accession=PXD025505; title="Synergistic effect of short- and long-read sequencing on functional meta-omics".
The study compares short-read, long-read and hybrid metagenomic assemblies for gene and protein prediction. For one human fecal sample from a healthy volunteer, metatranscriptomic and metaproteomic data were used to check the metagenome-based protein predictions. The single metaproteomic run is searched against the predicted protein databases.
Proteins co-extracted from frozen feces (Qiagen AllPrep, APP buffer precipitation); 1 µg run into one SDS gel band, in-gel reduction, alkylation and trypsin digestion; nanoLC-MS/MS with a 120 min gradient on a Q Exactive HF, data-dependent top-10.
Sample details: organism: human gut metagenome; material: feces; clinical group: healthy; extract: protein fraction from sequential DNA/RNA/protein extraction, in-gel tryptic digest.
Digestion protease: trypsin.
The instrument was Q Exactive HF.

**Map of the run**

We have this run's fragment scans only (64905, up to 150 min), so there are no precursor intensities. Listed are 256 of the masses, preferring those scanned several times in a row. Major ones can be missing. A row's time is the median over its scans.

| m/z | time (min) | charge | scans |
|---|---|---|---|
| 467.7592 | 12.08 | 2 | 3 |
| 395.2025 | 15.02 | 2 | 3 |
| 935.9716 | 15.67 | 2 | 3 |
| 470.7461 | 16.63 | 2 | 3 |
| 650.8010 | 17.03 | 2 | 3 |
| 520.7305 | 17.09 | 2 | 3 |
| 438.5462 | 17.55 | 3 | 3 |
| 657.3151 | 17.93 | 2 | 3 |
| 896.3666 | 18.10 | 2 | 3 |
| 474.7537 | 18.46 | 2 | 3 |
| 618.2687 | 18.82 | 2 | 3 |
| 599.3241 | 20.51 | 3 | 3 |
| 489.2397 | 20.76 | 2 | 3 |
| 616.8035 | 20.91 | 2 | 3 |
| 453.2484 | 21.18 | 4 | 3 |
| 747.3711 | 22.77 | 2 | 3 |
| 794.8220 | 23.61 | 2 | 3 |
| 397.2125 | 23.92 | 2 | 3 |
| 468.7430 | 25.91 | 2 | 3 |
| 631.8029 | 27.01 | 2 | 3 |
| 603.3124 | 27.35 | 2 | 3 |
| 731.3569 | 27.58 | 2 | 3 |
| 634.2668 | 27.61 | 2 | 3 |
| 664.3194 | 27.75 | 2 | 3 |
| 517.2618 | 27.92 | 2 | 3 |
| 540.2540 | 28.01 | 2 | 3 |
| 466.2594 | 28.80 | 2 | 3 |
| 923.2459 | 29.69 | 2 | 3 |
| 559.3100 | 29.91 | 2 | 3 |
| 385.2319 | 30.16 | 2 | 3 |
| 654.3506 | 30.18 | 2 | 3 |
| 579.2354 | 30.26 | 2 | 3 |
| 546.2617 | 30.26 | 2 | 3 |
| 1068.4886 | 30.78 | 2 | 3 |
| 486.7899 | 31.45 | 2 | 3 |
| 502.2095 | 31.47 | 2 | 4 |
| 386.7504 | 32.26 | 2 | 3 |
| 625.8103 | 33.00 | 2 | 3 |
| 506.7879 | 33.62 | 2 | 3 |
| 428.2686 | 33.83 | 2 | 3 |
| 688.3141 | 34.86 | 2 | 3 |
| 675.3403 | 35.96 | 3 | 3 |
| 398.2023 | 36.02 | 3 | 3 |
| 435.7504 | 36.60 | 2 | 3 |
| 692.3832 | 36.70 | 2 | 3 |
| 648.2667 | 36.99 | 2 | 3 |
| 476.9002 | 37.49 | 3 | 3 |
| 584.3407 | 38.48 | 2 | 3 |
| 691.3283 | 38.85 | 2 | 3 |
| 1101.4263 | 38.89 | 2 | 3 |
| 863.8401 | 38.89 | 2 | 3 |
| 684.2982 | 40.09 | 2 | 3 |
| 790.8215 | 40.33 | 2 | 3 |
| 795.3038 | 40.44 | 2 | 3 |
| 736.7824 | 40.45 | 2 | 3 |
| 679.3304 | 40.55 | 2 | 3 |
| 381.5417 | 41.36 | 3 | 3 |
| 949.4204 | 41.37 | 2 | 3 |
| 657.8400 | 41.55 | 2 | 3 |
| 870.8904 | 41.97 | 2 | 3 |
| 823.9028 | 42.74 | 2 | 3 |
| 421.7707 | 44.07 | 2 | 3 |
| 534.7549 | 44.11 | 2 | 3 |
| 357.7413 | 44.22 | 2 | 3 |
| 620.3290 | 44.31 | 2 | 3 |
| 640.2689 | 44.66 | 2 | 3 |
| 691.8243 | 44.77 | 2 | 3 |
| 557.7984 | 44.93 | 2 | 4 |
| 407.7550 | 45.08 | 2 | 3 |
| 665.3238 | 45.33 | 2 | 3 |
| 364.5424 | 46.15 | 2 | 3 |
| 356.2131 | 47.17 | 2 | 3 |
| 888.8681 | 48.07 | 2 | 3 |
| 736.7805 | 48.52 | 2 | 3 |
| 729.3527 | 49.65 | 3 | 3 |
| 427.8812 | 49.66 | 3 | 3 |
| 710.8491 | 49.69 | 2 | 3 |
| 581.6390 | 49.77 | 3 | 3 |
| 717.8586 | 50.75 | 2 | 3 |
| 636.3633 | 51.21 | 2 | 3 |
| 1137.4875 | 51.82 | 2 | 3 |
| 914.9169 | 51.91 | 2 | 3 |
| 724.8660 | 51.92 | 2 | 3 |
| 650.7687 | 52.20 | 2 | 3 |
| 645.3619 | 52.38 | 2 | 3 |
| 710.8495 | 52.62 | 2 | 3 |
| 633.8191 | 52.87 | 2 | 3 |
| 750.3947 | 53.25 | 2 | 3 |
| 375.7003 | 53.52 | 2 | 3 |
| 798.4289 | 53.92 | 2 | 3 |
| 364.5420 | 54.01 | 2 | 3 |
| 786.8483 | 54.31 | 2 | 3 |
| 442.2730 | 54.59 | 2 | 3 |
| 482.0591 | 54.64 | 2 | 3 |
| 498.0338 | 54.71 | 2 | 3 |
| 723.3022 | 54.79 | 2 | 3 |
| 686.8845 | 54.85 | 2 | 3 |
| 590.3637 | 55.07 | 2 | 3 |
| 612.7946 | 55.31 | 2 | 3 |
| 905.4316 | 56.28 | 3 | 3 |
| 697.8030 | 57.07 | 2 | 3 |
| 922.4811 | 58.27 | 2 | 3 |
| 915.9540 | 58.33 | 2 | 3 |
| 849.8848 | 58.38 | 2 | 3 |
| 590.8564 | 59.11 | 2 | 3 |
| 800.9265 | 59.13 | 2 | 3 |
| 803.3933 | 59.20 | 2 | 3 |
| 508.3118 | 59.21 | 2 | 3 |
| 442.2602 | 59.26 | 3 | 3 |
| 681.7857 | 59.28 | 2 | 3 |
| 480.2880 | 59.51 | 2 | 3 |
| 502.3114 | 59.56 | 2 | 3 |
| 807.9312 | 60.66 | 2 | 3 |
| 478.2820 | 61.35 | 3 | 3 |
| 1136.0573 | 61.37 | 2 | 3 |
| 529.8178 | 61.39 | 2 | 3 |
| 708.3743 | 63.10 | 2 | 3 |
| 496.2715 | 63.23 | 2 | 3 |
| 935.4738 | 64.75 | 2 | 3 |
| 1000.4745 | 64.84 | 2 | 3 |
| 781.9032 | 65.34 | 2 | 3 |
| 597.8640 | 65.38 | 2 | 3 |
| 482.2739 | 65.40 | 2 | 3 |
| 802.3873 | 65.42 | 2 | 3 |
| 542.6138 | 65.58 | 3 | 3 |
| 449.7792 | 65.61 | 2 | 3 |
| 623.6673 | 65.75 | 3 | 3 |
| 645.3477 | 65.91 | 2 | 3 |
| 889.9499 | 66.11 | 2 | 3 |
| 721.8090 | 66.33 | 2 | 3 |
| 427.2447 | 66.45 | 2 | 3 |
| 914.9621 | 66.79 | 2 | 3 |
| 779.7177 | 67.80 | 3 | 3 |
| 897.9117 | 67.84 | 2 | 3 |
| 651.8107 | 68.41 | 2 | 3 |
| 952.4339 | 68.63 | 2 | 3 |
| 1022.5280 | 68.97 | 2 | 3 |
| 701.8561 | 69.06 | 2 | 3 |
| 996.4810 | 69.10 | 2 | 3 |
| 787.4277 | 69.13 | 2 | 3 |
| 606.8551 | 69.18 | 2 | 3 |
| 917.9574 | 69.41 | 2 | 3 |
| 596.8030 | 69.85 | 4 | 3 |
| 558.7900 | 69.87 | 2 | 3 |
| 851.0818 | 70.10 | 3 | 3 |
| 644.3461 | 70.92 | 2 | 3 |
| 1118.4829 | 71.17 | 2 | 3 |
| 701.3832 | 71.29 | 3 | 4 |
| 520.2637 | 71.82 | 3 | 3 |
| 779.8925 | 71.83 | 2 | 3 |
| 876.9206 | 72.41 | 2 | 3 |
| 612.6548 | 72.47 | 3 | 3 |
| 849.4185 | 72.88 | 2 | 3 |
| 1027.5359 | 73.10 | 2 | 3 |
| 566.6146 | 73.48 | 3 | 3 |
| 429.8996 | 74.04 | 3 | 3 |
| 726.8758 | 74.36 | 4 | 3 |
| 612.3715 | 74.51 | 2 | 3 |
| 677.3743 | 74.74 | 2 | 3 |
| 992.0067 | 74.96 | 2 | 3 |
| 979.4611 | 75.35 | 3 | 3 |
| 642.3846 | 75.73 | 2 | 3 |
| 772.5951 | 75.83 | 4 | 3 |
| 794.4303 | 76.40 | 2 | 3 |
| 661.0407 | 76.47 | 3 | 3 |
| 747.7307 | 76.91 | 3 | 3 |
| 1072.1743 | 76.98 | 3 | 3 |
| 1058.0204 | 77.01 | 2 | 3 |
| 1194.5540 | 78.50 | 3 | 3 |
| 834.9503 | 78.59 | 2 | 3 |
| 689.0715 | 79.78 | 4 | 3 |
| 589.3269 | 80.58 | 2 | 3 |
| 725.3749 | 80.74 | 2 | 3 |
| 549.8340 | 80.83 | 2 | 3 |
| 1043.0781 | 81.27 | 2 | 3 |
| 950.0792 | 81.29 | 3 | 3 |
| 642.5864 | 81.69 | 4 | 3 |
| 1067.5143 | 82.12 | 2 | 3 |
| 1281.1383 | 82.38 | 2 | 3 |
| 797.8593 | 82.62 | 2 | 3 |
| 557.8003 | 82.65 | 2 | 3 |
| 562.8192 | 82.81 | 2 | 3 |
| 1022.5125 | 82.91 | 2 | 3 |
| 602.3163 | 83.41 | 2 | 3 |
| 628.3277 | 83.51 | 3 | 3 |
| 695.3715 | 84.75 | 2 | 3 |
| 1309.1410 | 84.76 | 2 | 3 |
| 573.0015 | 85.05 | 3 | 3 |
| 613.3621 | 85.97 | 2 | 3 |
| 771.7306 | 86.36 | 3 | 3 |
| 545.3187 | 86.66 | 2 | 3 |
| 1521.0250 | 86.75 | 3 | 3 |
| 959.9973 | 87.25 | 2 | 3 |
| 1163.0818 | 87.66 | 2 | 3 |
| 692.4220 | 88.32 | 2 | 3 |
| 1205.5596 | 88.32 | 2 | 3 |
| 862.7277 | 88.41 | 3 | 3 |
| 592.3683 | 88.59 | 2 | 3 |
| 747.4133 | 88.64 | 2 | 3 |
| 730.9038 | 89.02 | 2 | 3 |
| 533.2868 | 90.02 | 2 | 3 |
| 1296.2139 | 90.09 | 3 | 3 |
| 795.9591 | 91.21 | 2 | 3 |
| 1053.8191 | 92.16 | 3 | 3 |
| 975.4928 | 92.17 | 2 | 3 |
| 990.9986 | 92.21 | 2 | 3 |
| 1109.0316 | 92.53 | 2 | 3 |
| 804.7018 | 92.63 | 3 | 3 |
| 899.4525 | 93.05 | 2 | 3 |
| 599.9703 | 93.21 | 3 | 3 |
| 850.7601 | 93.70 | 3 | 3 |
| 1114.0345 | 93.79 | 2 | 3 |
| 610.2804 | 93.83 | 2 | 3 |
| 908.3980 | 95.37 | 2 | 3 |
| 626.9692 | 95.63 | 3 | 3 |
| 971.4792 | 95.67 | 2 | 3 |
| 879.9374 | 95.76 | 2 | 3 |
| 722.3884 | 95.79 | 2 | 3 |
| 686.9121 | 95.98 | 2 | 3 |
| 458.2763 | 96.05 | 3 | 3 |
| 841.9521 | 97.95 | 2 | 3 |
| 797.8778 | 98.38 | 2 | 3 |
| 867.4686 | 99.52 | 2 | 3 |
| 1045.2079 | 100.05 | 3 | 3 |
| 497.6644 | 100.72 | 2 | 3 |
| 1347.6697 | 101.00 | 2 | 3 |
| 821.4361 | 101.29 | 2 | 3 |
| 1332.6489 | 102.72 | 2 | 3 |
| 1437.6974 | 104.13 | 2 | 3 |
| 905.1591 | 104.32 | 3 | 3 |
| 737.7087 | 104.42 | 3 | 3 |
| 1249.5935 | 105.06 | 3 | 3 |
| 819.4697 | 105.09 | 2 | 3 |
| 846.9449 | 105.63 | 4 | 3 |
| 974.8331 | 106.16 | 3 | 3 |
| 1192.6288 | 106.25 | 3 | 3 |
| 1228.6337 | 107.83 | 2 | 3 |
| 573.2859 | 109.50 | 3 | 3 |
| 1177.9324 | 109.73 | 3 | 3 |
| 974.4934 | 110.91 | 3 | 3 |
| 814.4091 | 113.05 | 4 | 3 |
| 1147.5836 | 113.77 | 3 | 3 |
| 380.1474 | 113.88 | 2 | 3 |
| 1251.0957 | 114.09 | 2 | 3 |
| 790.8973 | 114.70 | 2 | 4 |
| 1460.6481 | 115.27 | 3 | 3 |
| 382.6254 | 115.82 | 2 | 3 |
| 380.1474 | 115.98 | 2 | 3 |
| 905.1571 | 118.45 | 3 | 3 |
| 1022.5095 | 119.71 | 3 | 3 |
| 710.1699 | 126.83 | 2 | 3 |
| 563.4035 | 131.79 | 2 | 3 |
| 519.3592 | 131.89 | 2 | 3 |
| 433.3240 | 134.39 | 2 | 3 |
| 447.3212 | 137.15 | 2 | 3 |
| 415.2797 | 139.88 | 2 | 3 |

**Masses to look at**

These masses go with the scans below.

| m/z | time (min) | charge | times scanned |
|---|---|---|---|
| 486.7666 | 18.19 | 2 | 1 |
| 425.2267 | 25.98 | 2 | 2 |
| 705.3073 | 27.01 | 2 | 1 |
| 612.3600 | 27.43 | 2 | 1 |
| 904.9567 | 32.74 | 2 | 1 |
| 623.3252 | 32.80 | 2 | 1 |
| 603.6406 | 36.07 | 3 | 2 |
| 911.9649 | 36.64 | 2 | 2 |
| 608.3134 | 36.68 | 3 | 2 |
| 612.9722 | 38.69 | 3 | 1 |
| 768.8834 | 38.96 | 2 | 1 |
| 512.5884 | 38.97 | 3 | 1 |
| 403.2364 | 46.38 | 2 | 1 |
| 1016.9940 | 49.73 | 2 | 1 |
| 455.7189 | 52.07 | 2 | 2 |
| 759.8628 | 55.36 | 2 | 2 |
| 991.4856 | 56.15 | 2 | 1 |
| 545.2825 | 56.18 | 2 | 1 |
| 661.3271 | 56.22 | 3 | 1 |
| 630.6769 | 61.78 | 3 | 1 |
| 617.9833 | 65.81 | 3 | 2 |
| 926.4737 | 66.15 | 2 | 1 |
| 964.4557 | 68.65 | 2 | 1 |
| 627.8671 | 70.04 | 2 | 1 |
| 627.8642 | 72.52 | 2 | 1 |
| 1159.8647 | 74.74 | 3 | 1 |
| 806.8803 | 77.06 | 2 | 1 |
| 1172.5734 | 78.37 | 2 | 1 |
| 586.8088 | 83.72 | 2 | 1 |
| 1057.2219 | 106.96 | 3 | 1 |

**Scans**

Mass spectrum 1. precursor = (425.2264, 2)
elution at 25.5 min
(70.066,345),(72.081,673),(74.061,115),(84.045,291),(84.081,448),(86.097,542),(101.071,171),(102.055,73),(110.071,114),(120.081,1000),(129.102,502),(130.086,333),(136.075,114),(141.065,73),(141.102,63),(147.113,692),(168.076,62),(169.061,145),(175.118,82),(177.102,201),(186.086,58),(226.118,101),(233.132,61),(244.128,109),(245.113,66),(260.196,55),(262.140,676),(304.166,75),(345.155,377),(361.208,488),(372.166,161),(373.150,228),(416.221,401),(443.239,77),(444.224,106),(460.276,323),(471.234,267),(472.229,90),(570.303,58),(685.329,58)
Ranked matches:
* QGGFVVDK [almost certain]
Interpreted peaks: 72.081 -> imm V, 84.045 -> imm Q-NH3, 84.081 -> imm K-NH3, 101.071 -> a1, 120.081 -> imm F, 129.102 -> y1-H2O, 130.086 -> y1-NH3, 147.113 -> y1, 168.076 -> b2-H2O, 169.061 -> b2-NH3, 186.086 -> b2, 244.128 -> y2-H2O, 245.113 -> y2-NH3, 262.140 -> y2, 304.166 -> internal GFV, 361.208 -> y3, 372.166 -> b4-H2O, 373.150 -> b4-NH3, 416.221 -> p-H2O++, 460.276 -> y4, 471.234 -> b5-H2O, 570.303 -> b6-H2O, 685.329 -> b7-H2O

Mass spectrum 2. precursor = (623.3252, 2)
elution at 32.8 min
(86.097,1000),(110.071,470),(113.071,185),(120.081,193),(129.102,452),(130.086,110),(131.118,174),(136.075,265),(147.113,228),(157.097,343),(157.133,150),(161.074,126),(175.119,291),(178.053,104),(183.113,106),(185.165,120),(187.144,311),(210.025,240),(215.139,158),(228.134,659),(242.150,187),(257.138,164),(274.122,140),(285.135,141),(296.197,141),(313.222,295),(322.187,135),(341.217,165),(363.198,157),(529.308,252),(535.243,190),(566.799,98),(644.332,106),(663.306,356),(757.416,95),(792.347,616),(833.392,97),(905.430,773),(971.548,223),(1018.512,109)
Ranked matches:
* VGAILEQGDTSR [almost certain]
Interpreted peaks: 86.097 -> imm L/I, 129.102 -> a2, 157.097 -> b2, 175.119 -> y1, 228.134 -> b3, 242.150 -> internal GAI, 313.222 -> a4, 341.217 -> b4, 363.198 -> y3, 535.243 -> y5, 663.306 -> y6, 792.347 -> y7, 905.430 -> y8, 1018.512 -> y9

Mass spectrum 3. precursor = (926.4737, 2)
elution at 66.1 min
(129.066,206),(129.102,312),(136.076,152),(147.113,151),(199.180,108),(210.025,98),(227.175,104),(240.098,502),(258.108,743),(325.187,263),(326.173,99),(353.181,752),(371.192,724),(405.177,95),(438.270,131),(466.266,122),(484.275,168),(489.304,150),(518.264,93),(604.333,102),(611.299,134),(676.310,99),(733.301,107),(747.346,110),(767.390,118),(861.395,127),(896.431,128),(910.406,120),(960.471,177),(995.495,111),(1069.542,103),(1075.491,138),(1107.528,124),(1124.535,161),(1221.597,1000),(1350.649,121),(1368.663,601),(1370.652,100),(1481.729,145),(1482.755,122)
Ranked matches:
* EQLIFPEVEYDKVDK [almost certain]
Interpreted peaks: 129.102 -> y1-H2O, 136.076 -> imm Y, 147.113 -> y1, 199.180 -> internal LI-CO, 227.175 -> internal LI, 240.098 -> b2-H2O, 258.108 -> b2, 326.173 -> internal PEV, 353.181 -> b3-H2O, 371.192 -> b3, 466.266 -> b4-H2O, 484.275 -> b4, 489.304 -> y4, 604.333 -> y5, 611.299 -> y10++, 733.301 -> internal PEVEYD, 767.390 -> y6, 896.431 -> y7, 995.495 -> y8, 1107.528 -> y9-NH3, 1124.535 -> y9, 1221.597 -> y10, 1350.649 -> y11-H2O, 1368.663 -> y11, 1481.729 -> y12

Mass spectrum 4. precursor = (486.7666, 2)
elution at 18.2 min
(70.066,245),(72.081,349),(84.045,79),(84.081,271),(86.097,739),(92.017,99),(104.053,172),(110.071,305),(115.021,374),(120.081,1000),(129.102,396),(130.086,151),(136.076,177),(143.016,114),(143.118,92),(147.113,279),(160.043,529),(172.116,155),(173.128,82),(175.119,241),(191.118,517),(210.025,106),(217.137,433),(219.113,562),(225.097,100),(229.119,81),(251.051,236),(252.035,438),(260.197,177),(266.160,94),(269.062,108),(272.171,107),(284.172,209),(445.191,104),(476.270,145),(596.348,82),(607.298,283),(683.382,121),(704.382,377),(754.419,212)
Ranked matches:
* FAASAAAVHK [almost certain]
Interpreted peaks: 72.081 -> imm V, 84.081 -> imm K-NH3, 110.071 -> imm H, 120.081 -> imm F, 129.102 -> y1-H2O, 130.086 -> y1-NH3, 147.113 -> y1, 191.118 -> a2, 219.113 -> b2, 266.160 -> y2-H2O, 284.172 -> y2, 596.348 -> y6, 683.382 -> y7, 754.419 -> y8

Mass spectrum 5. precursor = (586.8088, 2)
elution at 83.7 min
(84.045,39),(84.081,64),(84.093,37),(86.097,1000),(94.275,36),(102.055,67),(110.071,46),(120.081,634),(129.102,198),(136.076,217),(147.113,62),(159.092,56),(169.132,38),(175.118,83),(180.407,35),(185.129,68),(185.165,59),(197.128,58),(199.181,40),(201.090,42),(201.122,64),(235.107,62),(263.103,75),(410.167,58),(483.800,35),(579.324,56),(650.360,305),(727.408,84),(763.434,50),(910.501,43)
Ranked matches:
* FDFIAASFVR [almost certain]
Interpreted peaks: 86.097 -> imm L/I, 120.081 -> imm F, 175.118 -> y1, 185.129 -> internal IA, 235.107 -> a2, 263.103 -> b2, 410.167 -> b3, 579.324 -> y5, 650.360 -> y6, 763.434 -> y7, 910.501 -> y8

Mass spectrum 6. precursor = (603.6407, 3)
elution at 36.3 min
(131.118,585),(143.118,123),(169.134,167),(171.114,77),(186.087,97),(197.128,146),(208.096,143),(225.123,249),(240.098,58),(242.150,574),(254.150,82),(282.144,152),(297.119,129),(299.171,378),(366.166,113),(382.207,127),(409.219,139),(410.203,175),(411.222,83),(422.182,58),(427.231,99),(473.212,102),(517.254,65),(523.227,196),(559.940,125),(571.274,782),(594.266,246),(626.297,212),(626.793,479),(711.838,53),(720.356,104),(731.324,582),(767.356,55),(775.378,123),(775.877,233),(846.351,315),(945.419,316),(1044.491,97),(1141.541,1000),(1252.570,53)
Ranked matches:
* LQQGLQPVVDHATC(+57.02)SR [almost certain]
Interpreted peaks: 143.118 -> internal GL-CO, 169.134 -> internal PV-CO, 171.114 -> internal GL, 186.087 -> internal QG, 197.128 -> internal PV, 225.123 -> b2-NH3, 242.150 -> b2, 299.171 -> internal QGL, 366.166 -> y6++, 409.219 -> b4-H2O, 410.203 -> b4-NH3, 411.222 -> internal PVVD, 422.182 -> y3, 427.231 -> b4, 473.212 -> y8++, 523.227 -> y4, 571.274 -> y10++, 594.266 -> y5, 626.297 -> y11-H2O++, 626.793 -> y11-NH3++, 711.838 -> y13-NH3++, 720.356 -> y13++, 731.324 -> y6, 775.378 -> y14-H2O++, 775.877 -> y14-NH3++, 846.351 -> y7, 945.419 -> y8, 1044.491 -> y9, 1141.541 -> y10, 1252.570 -> y11-NH3

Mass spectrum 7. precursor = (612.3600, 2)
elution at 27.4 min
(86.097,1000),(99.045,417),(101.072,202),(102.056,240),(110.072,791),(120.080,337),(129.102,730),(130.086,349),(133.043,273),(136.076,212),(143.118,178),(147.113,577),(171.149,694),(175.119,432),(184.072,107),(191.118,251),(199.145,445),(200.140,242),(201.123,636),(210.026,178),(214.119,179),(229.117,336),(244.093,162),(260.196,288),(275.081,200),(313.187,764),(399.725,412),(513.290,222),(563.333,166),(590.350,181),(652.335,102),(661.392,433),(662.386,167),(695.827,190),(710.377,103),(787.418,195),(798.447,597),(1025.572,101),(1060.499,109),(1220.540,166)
Ranked matches:
* VVNIHATTQLK [almost certain]
Interpreted peaks: 86.097 -> imm L/I, 101.072 -> imm Q, 110.072 -> imm H, 129.102 -> y1-H2O, 130.086 -> y1-NH3, 147.113 -> y1, 171.149 -> a2, 199.145 -> b2, 214.119 -> internal VN, 260.196 -> y2, 313.187 -> b3, 399.725 -> y7++, 513.290 -> y9++, 563.333 -> b5, 590.350 -> y5, 661.392 -> y6, 798.447 -> y7, 1025.572 -> y9

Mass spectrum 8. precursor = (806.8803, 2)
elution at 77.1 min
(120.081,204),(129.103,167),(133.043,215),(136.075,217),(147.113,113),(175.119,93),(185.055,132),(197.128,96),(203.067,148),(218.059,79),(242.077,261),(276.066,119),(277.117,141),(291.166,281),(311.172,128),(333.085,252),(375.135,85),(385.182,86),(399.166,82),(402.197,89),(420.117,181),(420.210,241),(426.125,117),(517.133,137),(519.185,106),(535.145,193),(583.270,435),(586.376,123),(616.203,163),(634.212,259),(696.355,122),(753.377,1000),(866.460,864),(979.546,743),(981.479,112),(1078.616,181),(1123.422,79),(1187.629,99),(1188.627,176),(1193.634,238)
Ranked matches:
* DSGC(+57.02)DVIIGLYEGSK [almost certain]
Interpreted peaks: 129.103 -> y1-H2O, 133.043 -> imm C(cam), 136.075 -> imm Y, 147.113 -> y1, 185.055 -> b2-H2O, 203.067 -> b2, 218.059 -> internal GC(+57.02), 242.077 -> b3-H2O, 276.066 -> internal C(+57.02)D, 291.166 -> y3, 333.085 -> internal GC(+57.02)D, 375.135 -> internal C(+57.02)DV, 402.197 -> y4-H2O, 420.117 -> b4, 420.210 -> y4, 517.133 -> b5-H2O, 535.145 -> b5, 583.270 -> y5, 616.203 -> b6-H2O, 634.212 -> b6, 696.355 -> y6, 753.377 -> y7, 866.460 -> y8, 979.546 -> y9, 1078.616 -> y10, 1193.634 -> y11

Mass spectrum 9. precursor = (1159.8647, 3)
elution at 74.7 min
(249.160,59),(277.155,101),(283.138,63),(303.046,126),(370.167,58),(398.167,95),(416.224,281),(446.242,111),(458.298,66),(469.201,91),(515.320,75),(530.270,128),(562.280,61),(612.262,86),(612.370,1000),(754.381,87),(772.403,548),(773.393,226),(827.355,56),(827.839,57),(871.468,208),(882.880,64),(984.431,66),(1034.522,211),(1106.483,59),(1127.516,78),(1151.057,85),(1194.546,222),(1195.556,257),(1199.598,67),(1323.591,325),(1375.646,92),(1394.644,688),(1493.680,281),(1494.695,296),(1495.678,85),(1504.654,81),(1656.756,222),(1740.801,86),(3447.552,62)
Ranked matches:
* SAAANAENNFNMDKNNLYVAEC(+57.02)YVC(+57.02)PGPTLK selected as M+2 [highly likely]
Interpreted peaks: 249.160 -> y5-H2O++, 277.155 -> internal LY, 283.138 -> b4-H2O, 398.167 -> b5-NH3, 458.298 -> y4, 469.201 -> b6-NH3, 515.320 -> y5, 612.370 -> y6, 754.381 -> y7-H2O, 772.403 -> y7, 871.468 -> y8, 1034.522 -> y9, 1194.546 -> y10, 1195.556 -> y10 iso1, 1323.591 -> y11, 1394.644 -> y12, 1495.678 -> y25++, 1656.756 -> y14

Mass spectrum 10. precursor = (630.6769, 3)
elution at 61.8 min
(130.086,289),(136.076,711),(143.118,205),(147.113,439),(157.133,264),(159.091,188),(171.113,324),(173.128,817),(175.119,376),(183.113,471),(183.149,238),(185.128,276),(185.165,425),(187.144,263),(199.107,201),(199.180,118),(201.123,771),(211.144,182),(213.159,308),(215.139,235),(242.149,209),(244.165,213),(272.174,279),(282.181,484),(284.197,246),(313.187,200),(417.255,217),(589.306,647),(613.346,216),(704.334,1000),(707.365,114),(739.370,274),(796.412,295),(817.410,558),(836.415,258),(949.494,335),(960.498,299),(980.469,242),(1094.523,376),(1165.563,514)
Ranked matches:
* VTVLALQANYLN(+0.98)GDNKR [almost certain]
Interpreted peaks: 136.076 -> imm Y, 157.133 -> internal LA-CO, 173.128 -> a2, 175.119 -> y1, 183.113 -> b2-H2O, 185.128 -> internal LA, 185.165 -> internal VL-CO, 201.123 -> b2, 213.159 -> internal VL, 242.149 -> internal LQ, 282.181 -> b3-H2O, 284.197 -> internal VLA, 313.187 -> internal ALQ, 417.255 -> y3, 589.306 -> y5, 704.334 -> y6, 739.370 -> y13++, 817.410 -> y7, 980.469 -> y8, 1094.523 -> y9, 1165.563 -> y10

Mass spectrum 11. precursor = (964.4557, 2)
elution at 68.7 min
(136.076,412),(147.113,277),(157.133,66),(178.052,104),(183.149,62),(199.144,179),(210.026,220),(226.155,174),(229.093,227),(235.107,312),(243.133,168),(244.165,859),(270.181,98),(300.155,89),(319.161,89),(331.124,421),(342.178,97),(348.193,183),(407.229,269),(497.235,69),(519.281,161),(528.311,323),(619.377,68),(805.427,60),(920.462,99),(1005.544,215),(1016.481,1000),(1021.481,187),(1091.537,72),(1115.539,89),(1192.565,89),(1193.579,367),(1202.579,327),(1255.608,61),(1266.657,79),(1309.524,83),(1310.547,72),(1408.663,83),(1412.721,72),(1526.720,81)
Ranked matches:
* TNDMAEAFKDADIVYPK [highly likely]
Interpreted peaks: 136.076 -> imm Y, 147.113 -> y1, 226.155 -> y2-H2O, 244.165 -> y2, 300.155 -> internal ADI, 331.124 -> b3, 407.229 -> y3, 619.377 -> y5, 920.462 -> y8, 1266.657 -> y11, 1309.524 -> b12

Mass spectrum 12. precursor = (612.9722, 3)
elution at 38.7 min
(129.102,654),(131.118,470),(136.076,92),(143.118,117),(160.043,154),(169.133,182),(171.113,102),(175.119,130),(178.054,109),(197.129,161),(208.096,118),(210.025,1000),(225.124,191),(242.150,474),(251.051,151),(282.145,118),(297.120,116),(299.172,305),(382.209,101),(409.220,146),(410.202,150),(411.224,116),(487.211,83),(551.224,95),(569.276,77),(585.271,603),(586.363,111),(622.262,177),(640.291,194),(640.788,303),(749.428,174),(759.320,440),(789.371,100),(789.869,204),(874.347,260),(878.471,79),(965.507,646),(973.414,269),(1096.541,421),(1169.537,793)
Ranked matches:
* LQQGLQPVVDHATC(+57.02)S(+27.99)R [about even]
* LQQGLQPVVDHAT(+27.99)C(+57.02)SR [about even]
Interpreted peaks under the best match: 143.118 -> internal GL-CO, 169.133 -> internal PV-CO, 171.113 -> internal GL, 175.119 -> y1, 197.129 -> internal PV, 225.124 -> b2-NH3, 242.150 -> b2, 299.172 -> internal QGL, 409.220 -> b4-H2O, 410.202 -> b4-NH3, 411.224 -> internal PVVD, 487.211 -> y8++, 551.224 -> y4, 585.271 -> y10++, 622.262 -> y5, 640.291 -> y11-H2O++, 640.788 -> y11-NH3++, 759.320 -> y6, 789.371 -> y14-H2O++, 789.869 -> y14-NH3++, 874.347 -> y7, 973.414 -> y8, 1169.537 -> y10

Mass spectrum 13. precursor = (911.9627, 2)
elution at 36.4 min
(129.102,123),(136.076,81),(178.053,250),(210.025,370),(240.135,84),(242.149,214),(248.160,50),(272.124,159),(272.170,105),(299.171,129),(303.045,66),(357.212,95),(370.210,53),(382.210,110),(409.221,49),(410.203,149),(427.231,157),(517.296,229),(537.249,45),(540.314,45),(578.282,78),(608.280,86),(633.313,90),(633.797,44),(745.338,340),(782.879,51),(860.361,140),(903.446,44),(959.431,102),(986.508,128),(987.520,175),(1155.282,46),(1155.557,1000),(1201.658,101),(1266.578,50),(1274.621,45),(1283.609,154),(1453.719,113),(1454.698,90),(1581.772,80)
Relative to scan 6, the neutral mass is about 14.01 Da heavier. Recurring here: that scan's b2 and b4. Moved by the same mass: scan 6's y4 to 537.249, y5 to 608.280, y6 to 745.338, y7 to 860.361, y8 to 959.431.
Ranked matches:
* LQQGLQPVVDHATC(+57.02)SR(+14.02) [highly likely]
Interpreted peaks: 242.149 -> b2, 299.171 -> internal QGL, 370.210 -> b3, 409.221 -> b4-H2O, 410.203 -> b4-NH3, 427.231 -> b4, 537.249 -> y4, 540.314 -> b5, 578.282 -> y10++, 608.280 -> y5, 633.313 -> y11-H2O++, 633.797 -> y11-NH3++, 745.338 -> y6, 782.879 -> y14-NH3++, 860.361 -> y7, 903.446 -> p-NH3++, 959.431 -> y8, 1155.557 -> y10, 1266.578 -> y11-NH3, 1283.609 -> y11, 1453.719 -> y13, 1581.772 -> y14

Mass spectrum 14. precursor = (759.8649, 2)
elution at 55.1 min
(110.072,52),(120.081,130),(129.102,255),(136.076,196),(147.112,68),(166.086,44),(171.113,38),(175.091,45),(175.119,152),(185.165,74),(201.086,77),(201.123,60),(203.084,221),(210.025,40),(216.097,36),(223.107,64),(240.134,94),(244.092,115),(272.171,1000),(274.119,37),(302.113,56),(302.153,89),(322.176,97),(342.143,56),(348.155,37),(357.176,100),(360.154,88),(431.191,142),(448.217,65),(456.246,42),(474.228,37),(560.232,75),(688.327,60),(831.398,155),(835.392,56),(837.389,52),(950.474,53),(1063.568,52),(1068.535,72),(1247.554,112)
Ranked matches:
* (-17.03)-QTFAEKPAEFDPR [almost certain]
Interpreted peaks: 120.081 -> imm F, 175.119 -> y1, 201.086 -> internal AE, 272.171 -> y2, 342.143 -> b3-H2O, 348.155 -> internal FAE, 360.154 -> b3, 431.191 -> b4, 560.232 -> b5, 688.327 -> b6, 831.398 -> y7, 1247.554 -> b11

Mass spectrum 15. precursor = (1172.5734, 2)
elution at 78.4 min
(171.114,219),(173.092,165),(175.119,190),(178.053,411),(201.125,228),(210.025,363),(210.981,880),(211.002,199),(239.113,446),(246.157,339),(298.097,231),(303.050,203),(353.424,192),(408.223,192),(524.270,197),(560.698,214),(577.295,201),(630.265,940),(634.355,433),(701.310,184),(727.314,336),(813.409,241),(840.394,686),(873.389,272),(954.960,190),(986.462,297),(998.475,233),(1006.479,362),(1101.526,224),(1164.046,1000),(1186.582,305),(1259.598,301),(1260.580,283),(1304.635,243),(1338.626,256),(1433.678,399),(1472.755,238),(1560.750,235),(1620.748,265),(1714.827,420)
Ranked matches:
* HTC(+57.02)GGTLIASNFVLTAAHC(+57.02)ISN [highly likely]
Interpreted peaks: 173.092 -> internal TA, 201.125 -> internal IS, 239.113 -> b2, 298.097 -> internal HC(+57.02), 630.265 -> y5, 701.310 -> y6, 727.314 -> b7, 813.409 -> b16-H2O++, 840.394 -> b8, 873.389 -> y8, 986.462 -> y9, 998.475 -> b10, 1006.479 -> b19++, 1164.046 -> p-NH3++, 1259.598 -> b12, 1433.678 -> y13, 1714.827 -> b17

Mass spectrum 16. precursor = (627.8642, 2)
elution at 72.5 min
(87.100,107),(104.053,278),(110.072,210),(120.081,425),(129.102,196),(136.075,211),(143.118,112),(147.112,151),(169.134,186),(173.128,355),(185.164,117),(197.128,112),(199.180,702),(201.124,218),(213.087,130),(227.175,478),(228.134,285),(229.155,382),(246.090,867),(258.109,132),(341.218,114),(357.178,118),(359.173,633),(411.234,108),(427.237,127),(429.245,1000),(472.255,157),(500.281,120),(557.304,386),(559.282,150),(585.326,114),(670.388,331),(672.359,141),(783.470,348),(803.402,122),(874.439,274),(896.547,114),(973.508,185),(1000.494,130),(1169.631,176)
Ranked matches:
* MNLILLGAPGAGK [almost certain]
Interpreted peaks: 104.053 -> imm M, 129.102 -> y1-H2O, 147.112 -> y1, 199.180 -> internal LI-CO, 227.175 -> internal LI, 228.134 -> internal NL, 246.090 -> b2, 341.218 -> internal NLI, 359.173 -> b3, 429.245 -> y5, 472.255 -> b4, 500.281 -> y6, 557.304 -> y7, 670.388 -> y8, 783.470 -> y9, 896.547 -> y10

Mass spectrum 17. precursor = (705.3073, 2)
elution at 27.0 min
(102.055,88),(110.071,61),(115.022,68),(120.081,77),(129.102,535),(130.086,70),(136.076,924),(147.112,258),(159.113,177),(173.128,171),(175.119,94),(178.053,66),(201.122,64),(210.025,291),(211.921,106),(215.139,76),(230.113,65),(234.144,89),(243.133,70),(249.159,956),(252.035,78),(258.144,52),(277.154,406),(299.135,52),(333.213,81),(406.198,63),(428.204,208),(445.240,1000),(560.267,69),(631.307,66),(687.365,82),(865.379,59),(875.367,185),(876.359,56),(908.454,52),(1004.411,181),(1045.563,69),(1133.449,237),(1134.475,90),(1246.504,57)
Ranked matches:
* YLEEDEADPNSK [almost certain]
Interpreted peaks: 102.055 -> imm E, 129.102 -> y1-H2O, 130.086 -> y1-NH3, 136.076 -> imm Y, 147.112 -> y1, 215.139 -> internal LE-CO, 234.144 -> y2, 243.133 -> internal LE, 249.159 -> a2, 277.154 -> b2, 299.135 -> internal PNS, 406.198 -> b3, 445.240 -> y4, 560.267 -> y5, 631.307 -> y6, 875.367 -> y8, 1004.411 -> y9, 1133.449 -> y10

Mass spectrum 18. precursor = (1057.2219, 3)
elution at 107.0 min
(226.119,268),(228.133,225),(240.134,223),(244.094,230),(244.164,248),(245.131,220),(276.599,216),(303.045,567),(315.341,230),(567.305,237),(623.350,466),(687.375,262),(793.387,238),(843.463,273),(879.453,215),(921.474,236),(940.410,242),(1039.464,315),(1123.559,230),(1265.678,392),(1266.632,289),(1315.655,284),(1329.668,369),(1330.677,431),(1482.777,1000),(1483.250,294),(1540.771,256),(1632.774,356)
Ranked matches: no confident match

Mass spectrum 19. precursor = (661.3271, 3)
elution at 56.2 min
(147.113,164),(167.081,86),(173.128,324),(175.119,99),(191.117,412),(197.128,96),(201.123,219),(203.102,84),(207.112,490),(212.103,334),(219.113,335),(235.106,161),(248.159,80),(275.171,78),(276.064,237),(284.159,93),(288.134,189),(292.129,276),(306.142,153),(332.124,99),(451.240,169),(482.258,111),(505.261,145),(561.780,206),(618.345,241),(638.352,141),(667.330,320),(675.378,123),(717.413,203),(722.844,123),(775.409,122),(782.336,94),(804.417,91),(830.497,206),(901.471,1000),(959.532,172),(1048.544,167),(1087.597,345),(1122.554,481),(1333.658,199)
Ranked matches:
* FASLTEPNPSYHGVSFTK [almost certain]
Interpreted peaks: 147.113 -> y1, 191.117 -> a2, 219.113 -> b2, 248.159 -> y2, 288.134 -> b3-H2O, 306.142 -> b3, 482.258 -> y4, 561.780 -> y10++, 638.352 -> y6, 667.330 -> y12++, 722.844 -> y13-H2O++, 775.409 -> y7, 1122.554 -> y10, 1333.658 -> y12
Further peaks fit a co-eluting peptide: DC(+57.02)FPESLSVNR [z=2] - 175.119 -> y1, 276.064 -> b2, 675.378 -> y6, 804.417 -> y7, 901.471 -> y8, 1048.544 -> y9

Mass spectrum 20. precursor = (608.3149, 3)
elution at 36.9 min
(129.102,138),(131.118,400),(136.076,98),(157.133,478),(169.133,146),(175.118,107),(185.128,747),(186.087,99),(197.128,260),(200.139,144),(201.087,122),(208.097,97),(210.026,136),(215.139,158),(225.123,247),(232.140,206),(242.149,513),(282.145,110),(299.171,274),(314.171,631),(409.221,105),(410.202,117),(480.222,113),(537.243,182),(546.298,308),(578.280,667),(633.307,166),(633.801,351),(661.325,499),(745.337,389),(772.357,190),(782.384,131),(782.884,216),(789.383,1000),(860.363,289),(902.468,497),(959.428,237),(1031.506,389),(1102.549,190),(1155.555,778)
Ranked matches:
* LQQGLQPVVDHATC(+71.04)SR [less likely]
Interpreted peaks: 175.118 -> y1, 225.123 -> b2-NH3, 242.149 -> b2, 299.171 -> internal QGL, 314.171 -> internal VVD, 409.221 -> b4-H2O, 410.202 -> b4-NH3, 480.222 -> y8++, 537.243 -> y4, 578.280 -> y10++, 633.307 -> y11-H2O++, 633.801 -> y11-NH3++, 745.337 -> y6, 782.384 -> y14-H2O++, 782.884 -> y14-NH3++, 860.363 -> y7, 959.428 -> y8, 1155.555 -> y10

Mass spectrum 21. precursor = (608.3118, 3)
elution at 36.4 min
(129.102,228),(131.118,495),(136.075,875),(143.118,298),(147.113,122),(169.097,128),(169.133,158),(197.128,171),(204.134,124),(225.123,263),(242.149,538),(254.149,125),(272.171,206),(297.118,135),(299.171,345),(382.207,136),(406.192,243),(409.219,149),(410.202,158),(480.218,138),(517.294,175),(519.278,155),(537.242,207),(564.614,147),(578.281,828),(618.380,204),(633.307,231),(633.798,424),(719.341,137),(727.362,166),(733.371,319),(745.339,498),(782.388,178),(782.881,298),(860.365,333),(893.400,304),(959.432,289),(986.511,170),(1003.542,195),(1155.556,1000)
Ranked matches:
* LQQGLQPVVDHATC(+71.04)SR [less likely]
Interpreted peaks: 169.133 -> internal PV-CO, 197.128 -> internal PV, 225.123 -> b2-NH3, 242.149 -> b2, 299.171 -> internal QGL, 409.219 -> b4-H2O, 410.202 -> b4-NH3, 480.218 -> y8++, 537.242 -> y4, 578.281 -> y10++, 633.307 -> y11-H2O++, 633.798 -> y11-NH3++, 727.362 -> y13++, 745.339 -> y6, 782.388 -> y14-H2O++, 782.881 -> y14-NH3++, 860.365 -> y7, 959.432 -> y8, 1155.556 -> y10

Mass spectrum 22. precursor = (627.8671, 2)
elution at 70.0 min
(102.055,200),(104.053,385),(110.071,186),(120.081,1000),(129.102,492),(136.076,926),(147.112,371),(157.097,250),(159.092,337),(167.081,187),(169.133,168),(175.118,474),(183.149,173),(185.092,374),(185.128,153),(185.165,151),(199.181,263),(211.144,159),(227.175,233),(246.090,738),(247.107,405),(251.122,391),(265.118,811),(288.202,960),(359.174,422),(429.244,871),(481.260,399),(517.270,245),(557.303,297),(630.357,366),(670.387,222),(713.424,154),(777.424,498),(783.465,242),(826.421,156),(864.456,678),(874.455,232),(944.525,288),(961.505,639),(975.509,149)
Same precursor as scan 16, but 2 min earlier. The peaks in common include that scan's b2, b3, y1, y5, y7, y8 and y9.
Ranked matches:
* MNLILLGAPGAGK [almost certain]
Interpreted peaks: 104.053 -> imm M, 129.102 -> y1-H2O, 147.112 -> y1, 246.090 -> b2, 359.174 -> b3, 429.244 -> y5, 557.303 -> y7, 670.387 -> y8, 783.465 -> y9

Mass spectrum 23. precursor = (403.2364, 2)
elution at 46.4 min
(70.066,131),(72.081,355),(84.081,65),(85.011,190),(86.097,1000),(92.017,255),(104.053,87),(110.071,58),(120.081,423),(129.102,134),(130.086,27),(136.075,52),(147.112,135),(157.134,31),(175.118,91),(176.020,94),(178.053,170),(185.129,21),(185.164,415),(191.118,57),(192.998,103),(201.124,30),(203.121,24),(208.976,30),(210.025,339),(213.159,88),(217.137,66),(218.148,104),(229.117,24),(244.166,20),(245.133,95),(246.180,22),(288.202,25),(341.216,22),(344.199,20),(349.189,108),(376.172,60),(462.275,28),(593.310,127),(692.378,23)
Ranked matches:
* LVMLMAK [almost certain]
Interpreted peaks: 72.081 -> imm V, 84.081 -> imm K-NH3, 86.097 -> imm L/I, 104.053 -> imm M, 129.102 -> y1-H2O, 130.086 -> y1-NH3, 147.112 -> y1, 185.164 -> a2, 201.124 -> y2-NH3, 213.159 -> b2, 217.137 -> internal ML-CO, 218.148 -> y2, 245.133 -> internal ML, 344.199 -> b3, 349.189 -> y3, 376.172 -> internal MLM, 462.275 -> y4, 593.310 -> y5, 692.378 -> y6

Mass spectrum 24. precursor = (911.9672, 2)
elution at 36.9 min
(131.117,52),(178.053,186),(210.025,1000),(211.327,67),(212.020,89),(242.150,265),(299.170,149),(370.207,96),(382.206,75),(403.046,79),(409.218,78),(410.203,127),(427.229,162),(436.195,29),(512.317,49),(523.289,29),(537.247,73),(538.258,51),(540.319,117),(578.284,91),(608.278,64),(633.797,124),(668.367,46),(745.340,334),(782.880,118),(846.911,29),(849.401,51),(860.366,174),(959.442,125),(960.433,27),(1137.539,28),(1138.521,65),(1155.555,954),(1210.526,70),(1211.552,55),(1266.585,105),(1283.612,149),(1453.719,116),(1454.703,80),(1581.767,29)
Relative to scan 6, the neutral mass is about 14.02 Da heavier. The peaks in common include scan 6's b2 and b4. Shifted by that mass: that scan's y3 to 436.195, y4 to 537.247, y5 to 608.278, y6 to 745.340, y7 to 860.366.
Ranked matches:
* LQQGLQPVVDHATC(+71.04)SR [more likely than not]
Interpreted peaks: 242.150 -> b2, 299.170 -> internal QGL, 370.207 -> b3, 409.218 -> b4-H2O, 410.203 -> b4-NH3, 427.229 -> b4, 436.195 -> y3, 512.317 -> a5, 523.289 -> b5-NH3, 537.247 -> y4, 540.319 -> b5, 578.284 -> y10++, 608.278 -> y5, 633.797 -> y11-NH3++, 668.367 -> b6, 745.340 -> y6, 782.880 -> y14-NH3++, 846.911 -> y15-NH3++, 860.366 -> y7, 959.442 -> y8, 1137.539 -> y10-H2O, 1138.521 -> y10-NH3, 1155.555 -> y10, 1266.585 -> y11-NH3, 1283.612 -> y11, 1453.719 -> y13, 1581.767 -> y14

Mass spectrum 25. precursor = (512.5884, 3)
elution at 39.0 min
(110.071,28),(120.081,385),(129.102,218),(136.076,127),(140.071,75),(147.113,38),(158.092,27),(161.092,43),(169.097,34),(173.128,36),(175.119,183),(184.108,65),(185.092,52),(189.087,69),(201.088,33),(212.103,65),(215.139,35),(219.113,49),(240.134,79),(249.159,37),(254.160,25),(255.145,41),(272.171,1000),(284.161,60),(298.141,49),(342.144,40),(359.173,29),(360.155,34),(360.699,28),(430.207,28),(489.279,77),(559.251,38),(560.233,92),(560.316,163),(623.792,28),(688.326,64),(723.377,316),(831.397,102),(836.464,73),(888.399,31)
Against scan 14, the neutral mass is about 17.03 Da heavier. Recurring here: scan 14's y1, y2 and y7.
Ranked matches:
* QTFAEKPAEFDPR [highly likely]
Interpreted peaks: 120.081 -> imm F, 158.092 -> y1-NH3, 169.097 -> internal PA, 175.119 -> y1, 201.088 -> internal AE, 212.103 -> b2-H2O, 219.113 -> internal FA, 254.160 -> y2-H2O, 255.145 -> y2-NH3, 272.171 -> y2, 298.141 -> internal PAE, 359.173 -> b3-H2O, 360.155 -> b3-NH3, 430.207 -> b4-H2O, 559.251 -> b5-H2O, 560.233 -> b5-NH3, 623.792 -> b11-H2O++, 688.326 -> b6-NH3, 831.397 -> y7

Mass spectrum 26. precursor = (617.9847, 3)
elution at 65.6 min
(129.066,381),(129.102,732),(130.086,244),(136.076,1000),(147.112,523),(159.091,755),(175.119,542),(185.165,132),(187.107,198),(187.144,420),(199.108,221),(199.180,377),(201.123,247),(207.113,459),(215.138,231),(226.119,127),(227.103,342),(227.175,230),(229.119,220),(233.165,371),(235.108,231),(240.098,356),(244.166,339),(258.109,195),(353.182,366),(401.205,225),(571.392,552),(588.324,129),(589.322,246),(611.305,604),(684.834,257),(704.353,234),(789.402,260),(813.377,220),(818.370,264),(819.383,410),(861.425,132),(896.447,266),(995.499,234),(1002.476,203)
Same neutral mass as scan 3, in a different charge state. Shared peaks include scan 3's b2, y1, y7, y8 and y10++.
Ranked matches:
* EQLIFPEVEYDKVDK [highly likely]
Interpreted peaks: 129.102 -> y1-H2O, 130.086 -> y1-NH3, 136.076 -> imm Y, 147.112 -> y1, 240.098 -> b2-H2O, 258.109 -> b2, 353.182 -> b3-H2O, 611.305 -> y10++, 684.834 -> y11++, 789.402 -> y13-NH3++, 896.447 -> y7, 995.499 -> y8

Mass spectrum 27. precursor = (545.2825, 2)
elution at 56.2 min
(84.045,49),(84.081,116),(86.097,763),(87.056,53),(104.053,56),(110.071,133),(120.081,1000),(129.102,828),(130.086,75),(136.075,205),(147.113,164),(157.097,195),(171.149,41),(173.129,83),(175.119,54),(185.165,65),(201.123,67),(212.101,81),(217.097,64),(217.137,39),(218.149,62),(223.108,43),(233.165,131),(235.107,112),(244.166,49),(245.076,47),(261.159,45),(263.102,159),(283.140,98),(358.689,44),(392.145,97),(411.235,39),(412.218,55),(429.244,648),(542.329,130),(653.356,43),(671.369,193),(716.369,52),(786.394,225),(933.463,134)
Ranked matches:
* GVFDELPNAK [almost certain]
Interpreted peaks: 84.045 -> imm E-H2O, 84.081 -> imm K-NH3, 86.097 -> imm L/I, 87.056 -> imm N, 120.081 -> imm F, 129.102 -> a2, 130.086 -> y1-NH3, 147.113 -> y1, 157.097 -> b2, 201.123 -> y2-NH3, 212.101 -> internal PN, 218.149 -> y2, 235.107 -> internal FD-CO, 245.076 -> internal DE, 263.102 -> internal FD, 283.140 -> internal PNA, 392.145 -> internal FDE, 411.235 -> y4-H2O, 412.218 -> y4-NH3, 429.244 -> y4, 542.329 -> y5, 653.356 -> y6-H2O, 671.369 -> y6, 786.394 -> y7, 933.463 -> y8

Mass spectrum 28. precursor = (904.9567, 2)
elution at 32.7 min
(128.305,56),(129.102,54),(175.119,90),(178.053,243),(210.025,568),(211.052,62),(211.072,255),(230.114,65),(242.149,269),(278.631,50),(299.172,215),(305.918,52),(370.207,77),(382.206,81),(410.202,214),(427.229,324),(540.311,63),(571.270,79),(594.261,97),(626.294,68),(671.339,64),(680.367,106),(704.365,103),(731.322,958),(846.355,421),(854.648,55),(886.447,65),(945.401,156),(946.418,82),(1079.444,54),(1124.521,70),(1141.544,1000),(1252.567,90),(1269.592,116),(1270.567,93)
The same neutral mass as scan 6, in a different charge state, but 4 min earlier. Shared peaks include that scan's b2, b4, y5, y6, y7, y10 and y10++.
Ranked matches:
* LQQGLQPVVDHATC(+57.02)SR [almost certain]
Interpreted peaks: 175.119 -> y1, 242.149 -> b2, 299.172 -> internal QGL, 370.207 -> b3, 410.202 -> b4-NH3, 427.229 -> b4, 540.311 -> b5, 571.270 -> y10++, 594.261 -> y5, 626.294 -> y11-H2O++, 731.322 -> y6, 846.355 -> y7, 1124.521 -> y10-NH3, 1141.544 -> y10, 1252.567 -> y11-NH3, 1269.592 -> y11

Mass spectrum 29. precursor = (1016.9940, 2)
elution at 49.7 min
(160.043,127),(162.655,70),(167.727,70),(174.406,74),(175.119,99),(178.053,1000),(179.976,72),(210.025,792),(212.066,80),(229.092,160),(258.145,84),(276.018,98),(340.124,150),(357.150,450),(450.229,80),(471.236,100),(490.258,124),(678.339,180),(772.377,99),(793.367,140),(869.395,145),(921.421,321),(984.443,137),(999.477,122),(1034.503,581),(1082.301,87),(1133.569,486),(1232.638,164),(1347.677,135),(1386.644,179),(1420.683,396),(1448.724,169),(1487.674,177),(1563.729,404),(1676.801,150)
Ranked matches:
* NNQLDTDVVIQDSTSQQK [almost certain]
Interpreted peaks: 212.066 -> b2-NH3, 229.092 -> b2, 258.145 -> y2-NH3, 340.124 -> b3-NH3, 357.150 -> b3, 490.258 -> y4, 678.339 -> y6, 793.367 -> y7, 921.421 -> y8, 999.477 -> b9, 1034.503 -> y9, 1133.569 -> y10, 1232.638 -> y11, 1347.677 -> y12, 1448.724 -> y13, 1563.729 -> y14, 1676.801 -> y15

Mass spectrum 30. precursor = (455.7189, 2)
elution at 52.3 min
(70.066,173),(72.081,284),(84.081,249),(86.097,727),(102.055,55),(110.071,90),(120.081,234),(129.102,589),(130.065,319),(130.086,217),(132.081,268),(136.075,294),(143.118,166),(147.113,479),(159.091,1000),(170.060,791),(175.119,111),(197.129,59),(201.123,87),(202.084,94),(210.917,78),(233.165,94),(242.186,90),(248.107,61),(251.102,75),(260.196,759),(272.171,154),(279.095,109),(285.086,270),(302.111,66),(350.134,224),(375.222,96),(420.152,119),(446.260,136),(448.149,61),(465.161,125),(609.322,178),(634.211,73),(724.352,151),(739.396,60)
Ranked matches:
* WDYADLK [almost certain]
Interpreted peaks: 84.081 -> imm K-NH3, 86.097 -> imm L/I, 129.102 -> y1-H2O, 130.086 -> y1-NH3, 136.075 -> imm Y, 147.113 -> y1, 159.091 -> imm W, 242.186 -> y2-H2O, 251.102 -> internal DY-CO, 260.196 -> y2, 279.095 -> internal DY, 302.111 -> b2, 350.134 -> internal DYA, 375.222 -> y3, 446.260 -> y4, 465.161 -> internal DYAD, 609.322 -> y5, 724.352 -> y6

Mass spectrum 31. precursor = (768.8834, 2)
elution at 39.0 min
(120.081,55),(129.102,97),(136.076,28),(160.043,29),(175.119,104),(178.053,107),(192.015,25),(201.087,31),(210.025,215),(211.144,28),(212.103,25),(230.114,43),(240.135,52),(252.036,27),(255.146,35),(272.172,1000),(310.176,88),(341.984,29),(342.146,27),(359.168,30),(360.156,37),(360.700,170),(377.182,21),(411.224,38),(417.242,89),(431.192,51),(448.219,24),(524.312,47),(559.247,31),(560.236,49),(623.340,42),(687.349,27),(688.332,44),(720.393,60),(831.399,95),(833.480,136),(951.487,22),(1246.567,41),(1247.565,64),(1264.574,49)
Ranked matches:
* QTFAEKPAEFDPR selected as M+1 [almost certain]
Interpreted peaks: 120.081 -> imm F, 175.119 -> y1, 201.087 -> internal AE, 212.103 -> b2-H2O, 230.114 -> b2, 255.146 -> y2-NH3, 272.172 -> y2, 359.168 -> b3-H2O, 360.156 -> b3-NH3, 377.182 -> b3, 431.192 -> b4-NH3, 448.219 -> b4, 559.247 -> b5-H2O, 560.236 -> b5-NH3, 687.349 -> b6-H2O, 688.332 -> b6-NH3, 831.399 -> y7, 1246.567 -> b11-H2O, 1247.565 -> b11-NH3, 1264.574 -> b11

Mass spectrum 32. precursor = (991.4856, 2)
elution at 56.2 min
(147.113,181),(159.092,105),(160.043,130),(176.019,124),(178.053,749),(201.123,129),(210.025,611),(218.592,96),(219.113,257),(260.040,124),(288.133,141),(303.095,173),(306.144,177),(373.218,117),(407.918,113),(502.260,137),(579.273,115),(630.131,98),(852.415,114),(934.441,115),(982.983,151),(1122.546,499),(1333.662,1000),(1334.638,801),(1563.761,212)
Same neutral mass as scan 19, at another charge and at about the same time. Recurring here: that scan's b2, b3, y1, y10 and y12.
Ranked matches:
* FASLTEPNPSYHGVSFTK [highly likely]
Interpreted peaks: 147.113 -> y1, 201.123 -> internal SL, 219.113 -> b2, 288.133 -> b3-H2O, 306.144 -> b3, 502.260 -> b5-H2O, 982.983 -> p-NH3++, 1122.546 -> y10, 1333.662 -> y12, 1563.761 -> y14

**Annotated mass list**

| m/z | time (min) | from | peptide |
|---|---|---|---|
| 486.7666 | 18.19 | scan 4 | FAASAAAVHK |
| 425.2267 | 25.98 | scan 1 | QGGFVVDK |
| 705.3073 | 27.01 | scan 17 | YLEEDEADPNSK |
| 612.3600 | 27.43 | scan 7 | VVNIHATTQLK |
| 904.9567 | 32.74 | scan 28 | LQQGLQPVVDHATC(+57.02)SR |
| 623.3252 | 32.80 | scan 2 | VGAILEQGDTSR |
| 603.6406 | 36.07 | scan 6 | LQQGLQPVVDHATC(+57.02)SR |
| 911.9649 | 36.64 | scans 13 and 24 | LQQGLQPVVDHATC(+57.02)SR(+14.02) |
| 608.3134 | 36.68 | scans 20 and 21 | LQQGLQPVVDHATC(+71.04)SR (only a guess) |
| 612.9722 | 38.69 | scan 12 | LQQGLQPVVDHATC(+57.02)S(+27.99)R (site uncertain) |
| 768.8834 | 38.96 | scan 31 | QTFAEKPAEFDPR selected as M+1 |
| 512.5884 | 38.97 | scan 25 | QTFAEKPAEFDPR |
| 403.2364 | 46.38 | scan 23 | LVMLMAK |
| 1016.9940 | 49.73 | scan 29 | NNQLDTDVVIQDSTSQQK |
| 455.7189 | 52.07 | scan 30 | WDYADLK |
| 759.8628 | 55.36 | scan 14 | (-17.03)-QTFAEKPAEFDPR |
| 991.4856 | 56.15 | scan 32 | FASLTEPNPSYHGVSFTK |
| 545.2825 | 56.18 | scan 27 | GVFDELPNAK |
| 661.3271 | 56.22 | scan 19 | FASLTEPNPSYHGVSFTK |
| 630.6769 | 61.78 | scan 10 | VTVLALQANYLN(+0.98)GDNKR |
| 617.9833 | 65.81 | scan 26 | EQLIFPEVEYDKVDK |
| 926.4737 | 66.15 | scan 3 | EQLIFPEVEYDKVDK |
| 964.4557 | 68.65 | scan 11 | TNDMAEAFKDADIVYPK |
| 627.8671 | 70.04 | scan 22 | MNLILLGAPGAGK |
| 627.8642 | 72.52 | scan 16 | MNLILLGAPGAGK |
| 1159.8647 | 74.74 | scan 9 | SAAANAENNFNMDKNNLYVAEC(+57.02)YVC(+57.02)PGPTLK selected as M+2 |
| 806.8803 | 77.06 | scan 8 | DSGC(+57.02)DVIIGLYEGSK |
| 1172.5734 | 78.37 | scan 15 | HTC(+57.02)GGTLIASNFVLTAAHC(+57.02)ISN |
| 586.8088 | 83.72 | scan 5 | FDFIAASFVR |
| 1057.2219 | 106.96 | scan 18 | unlabelled |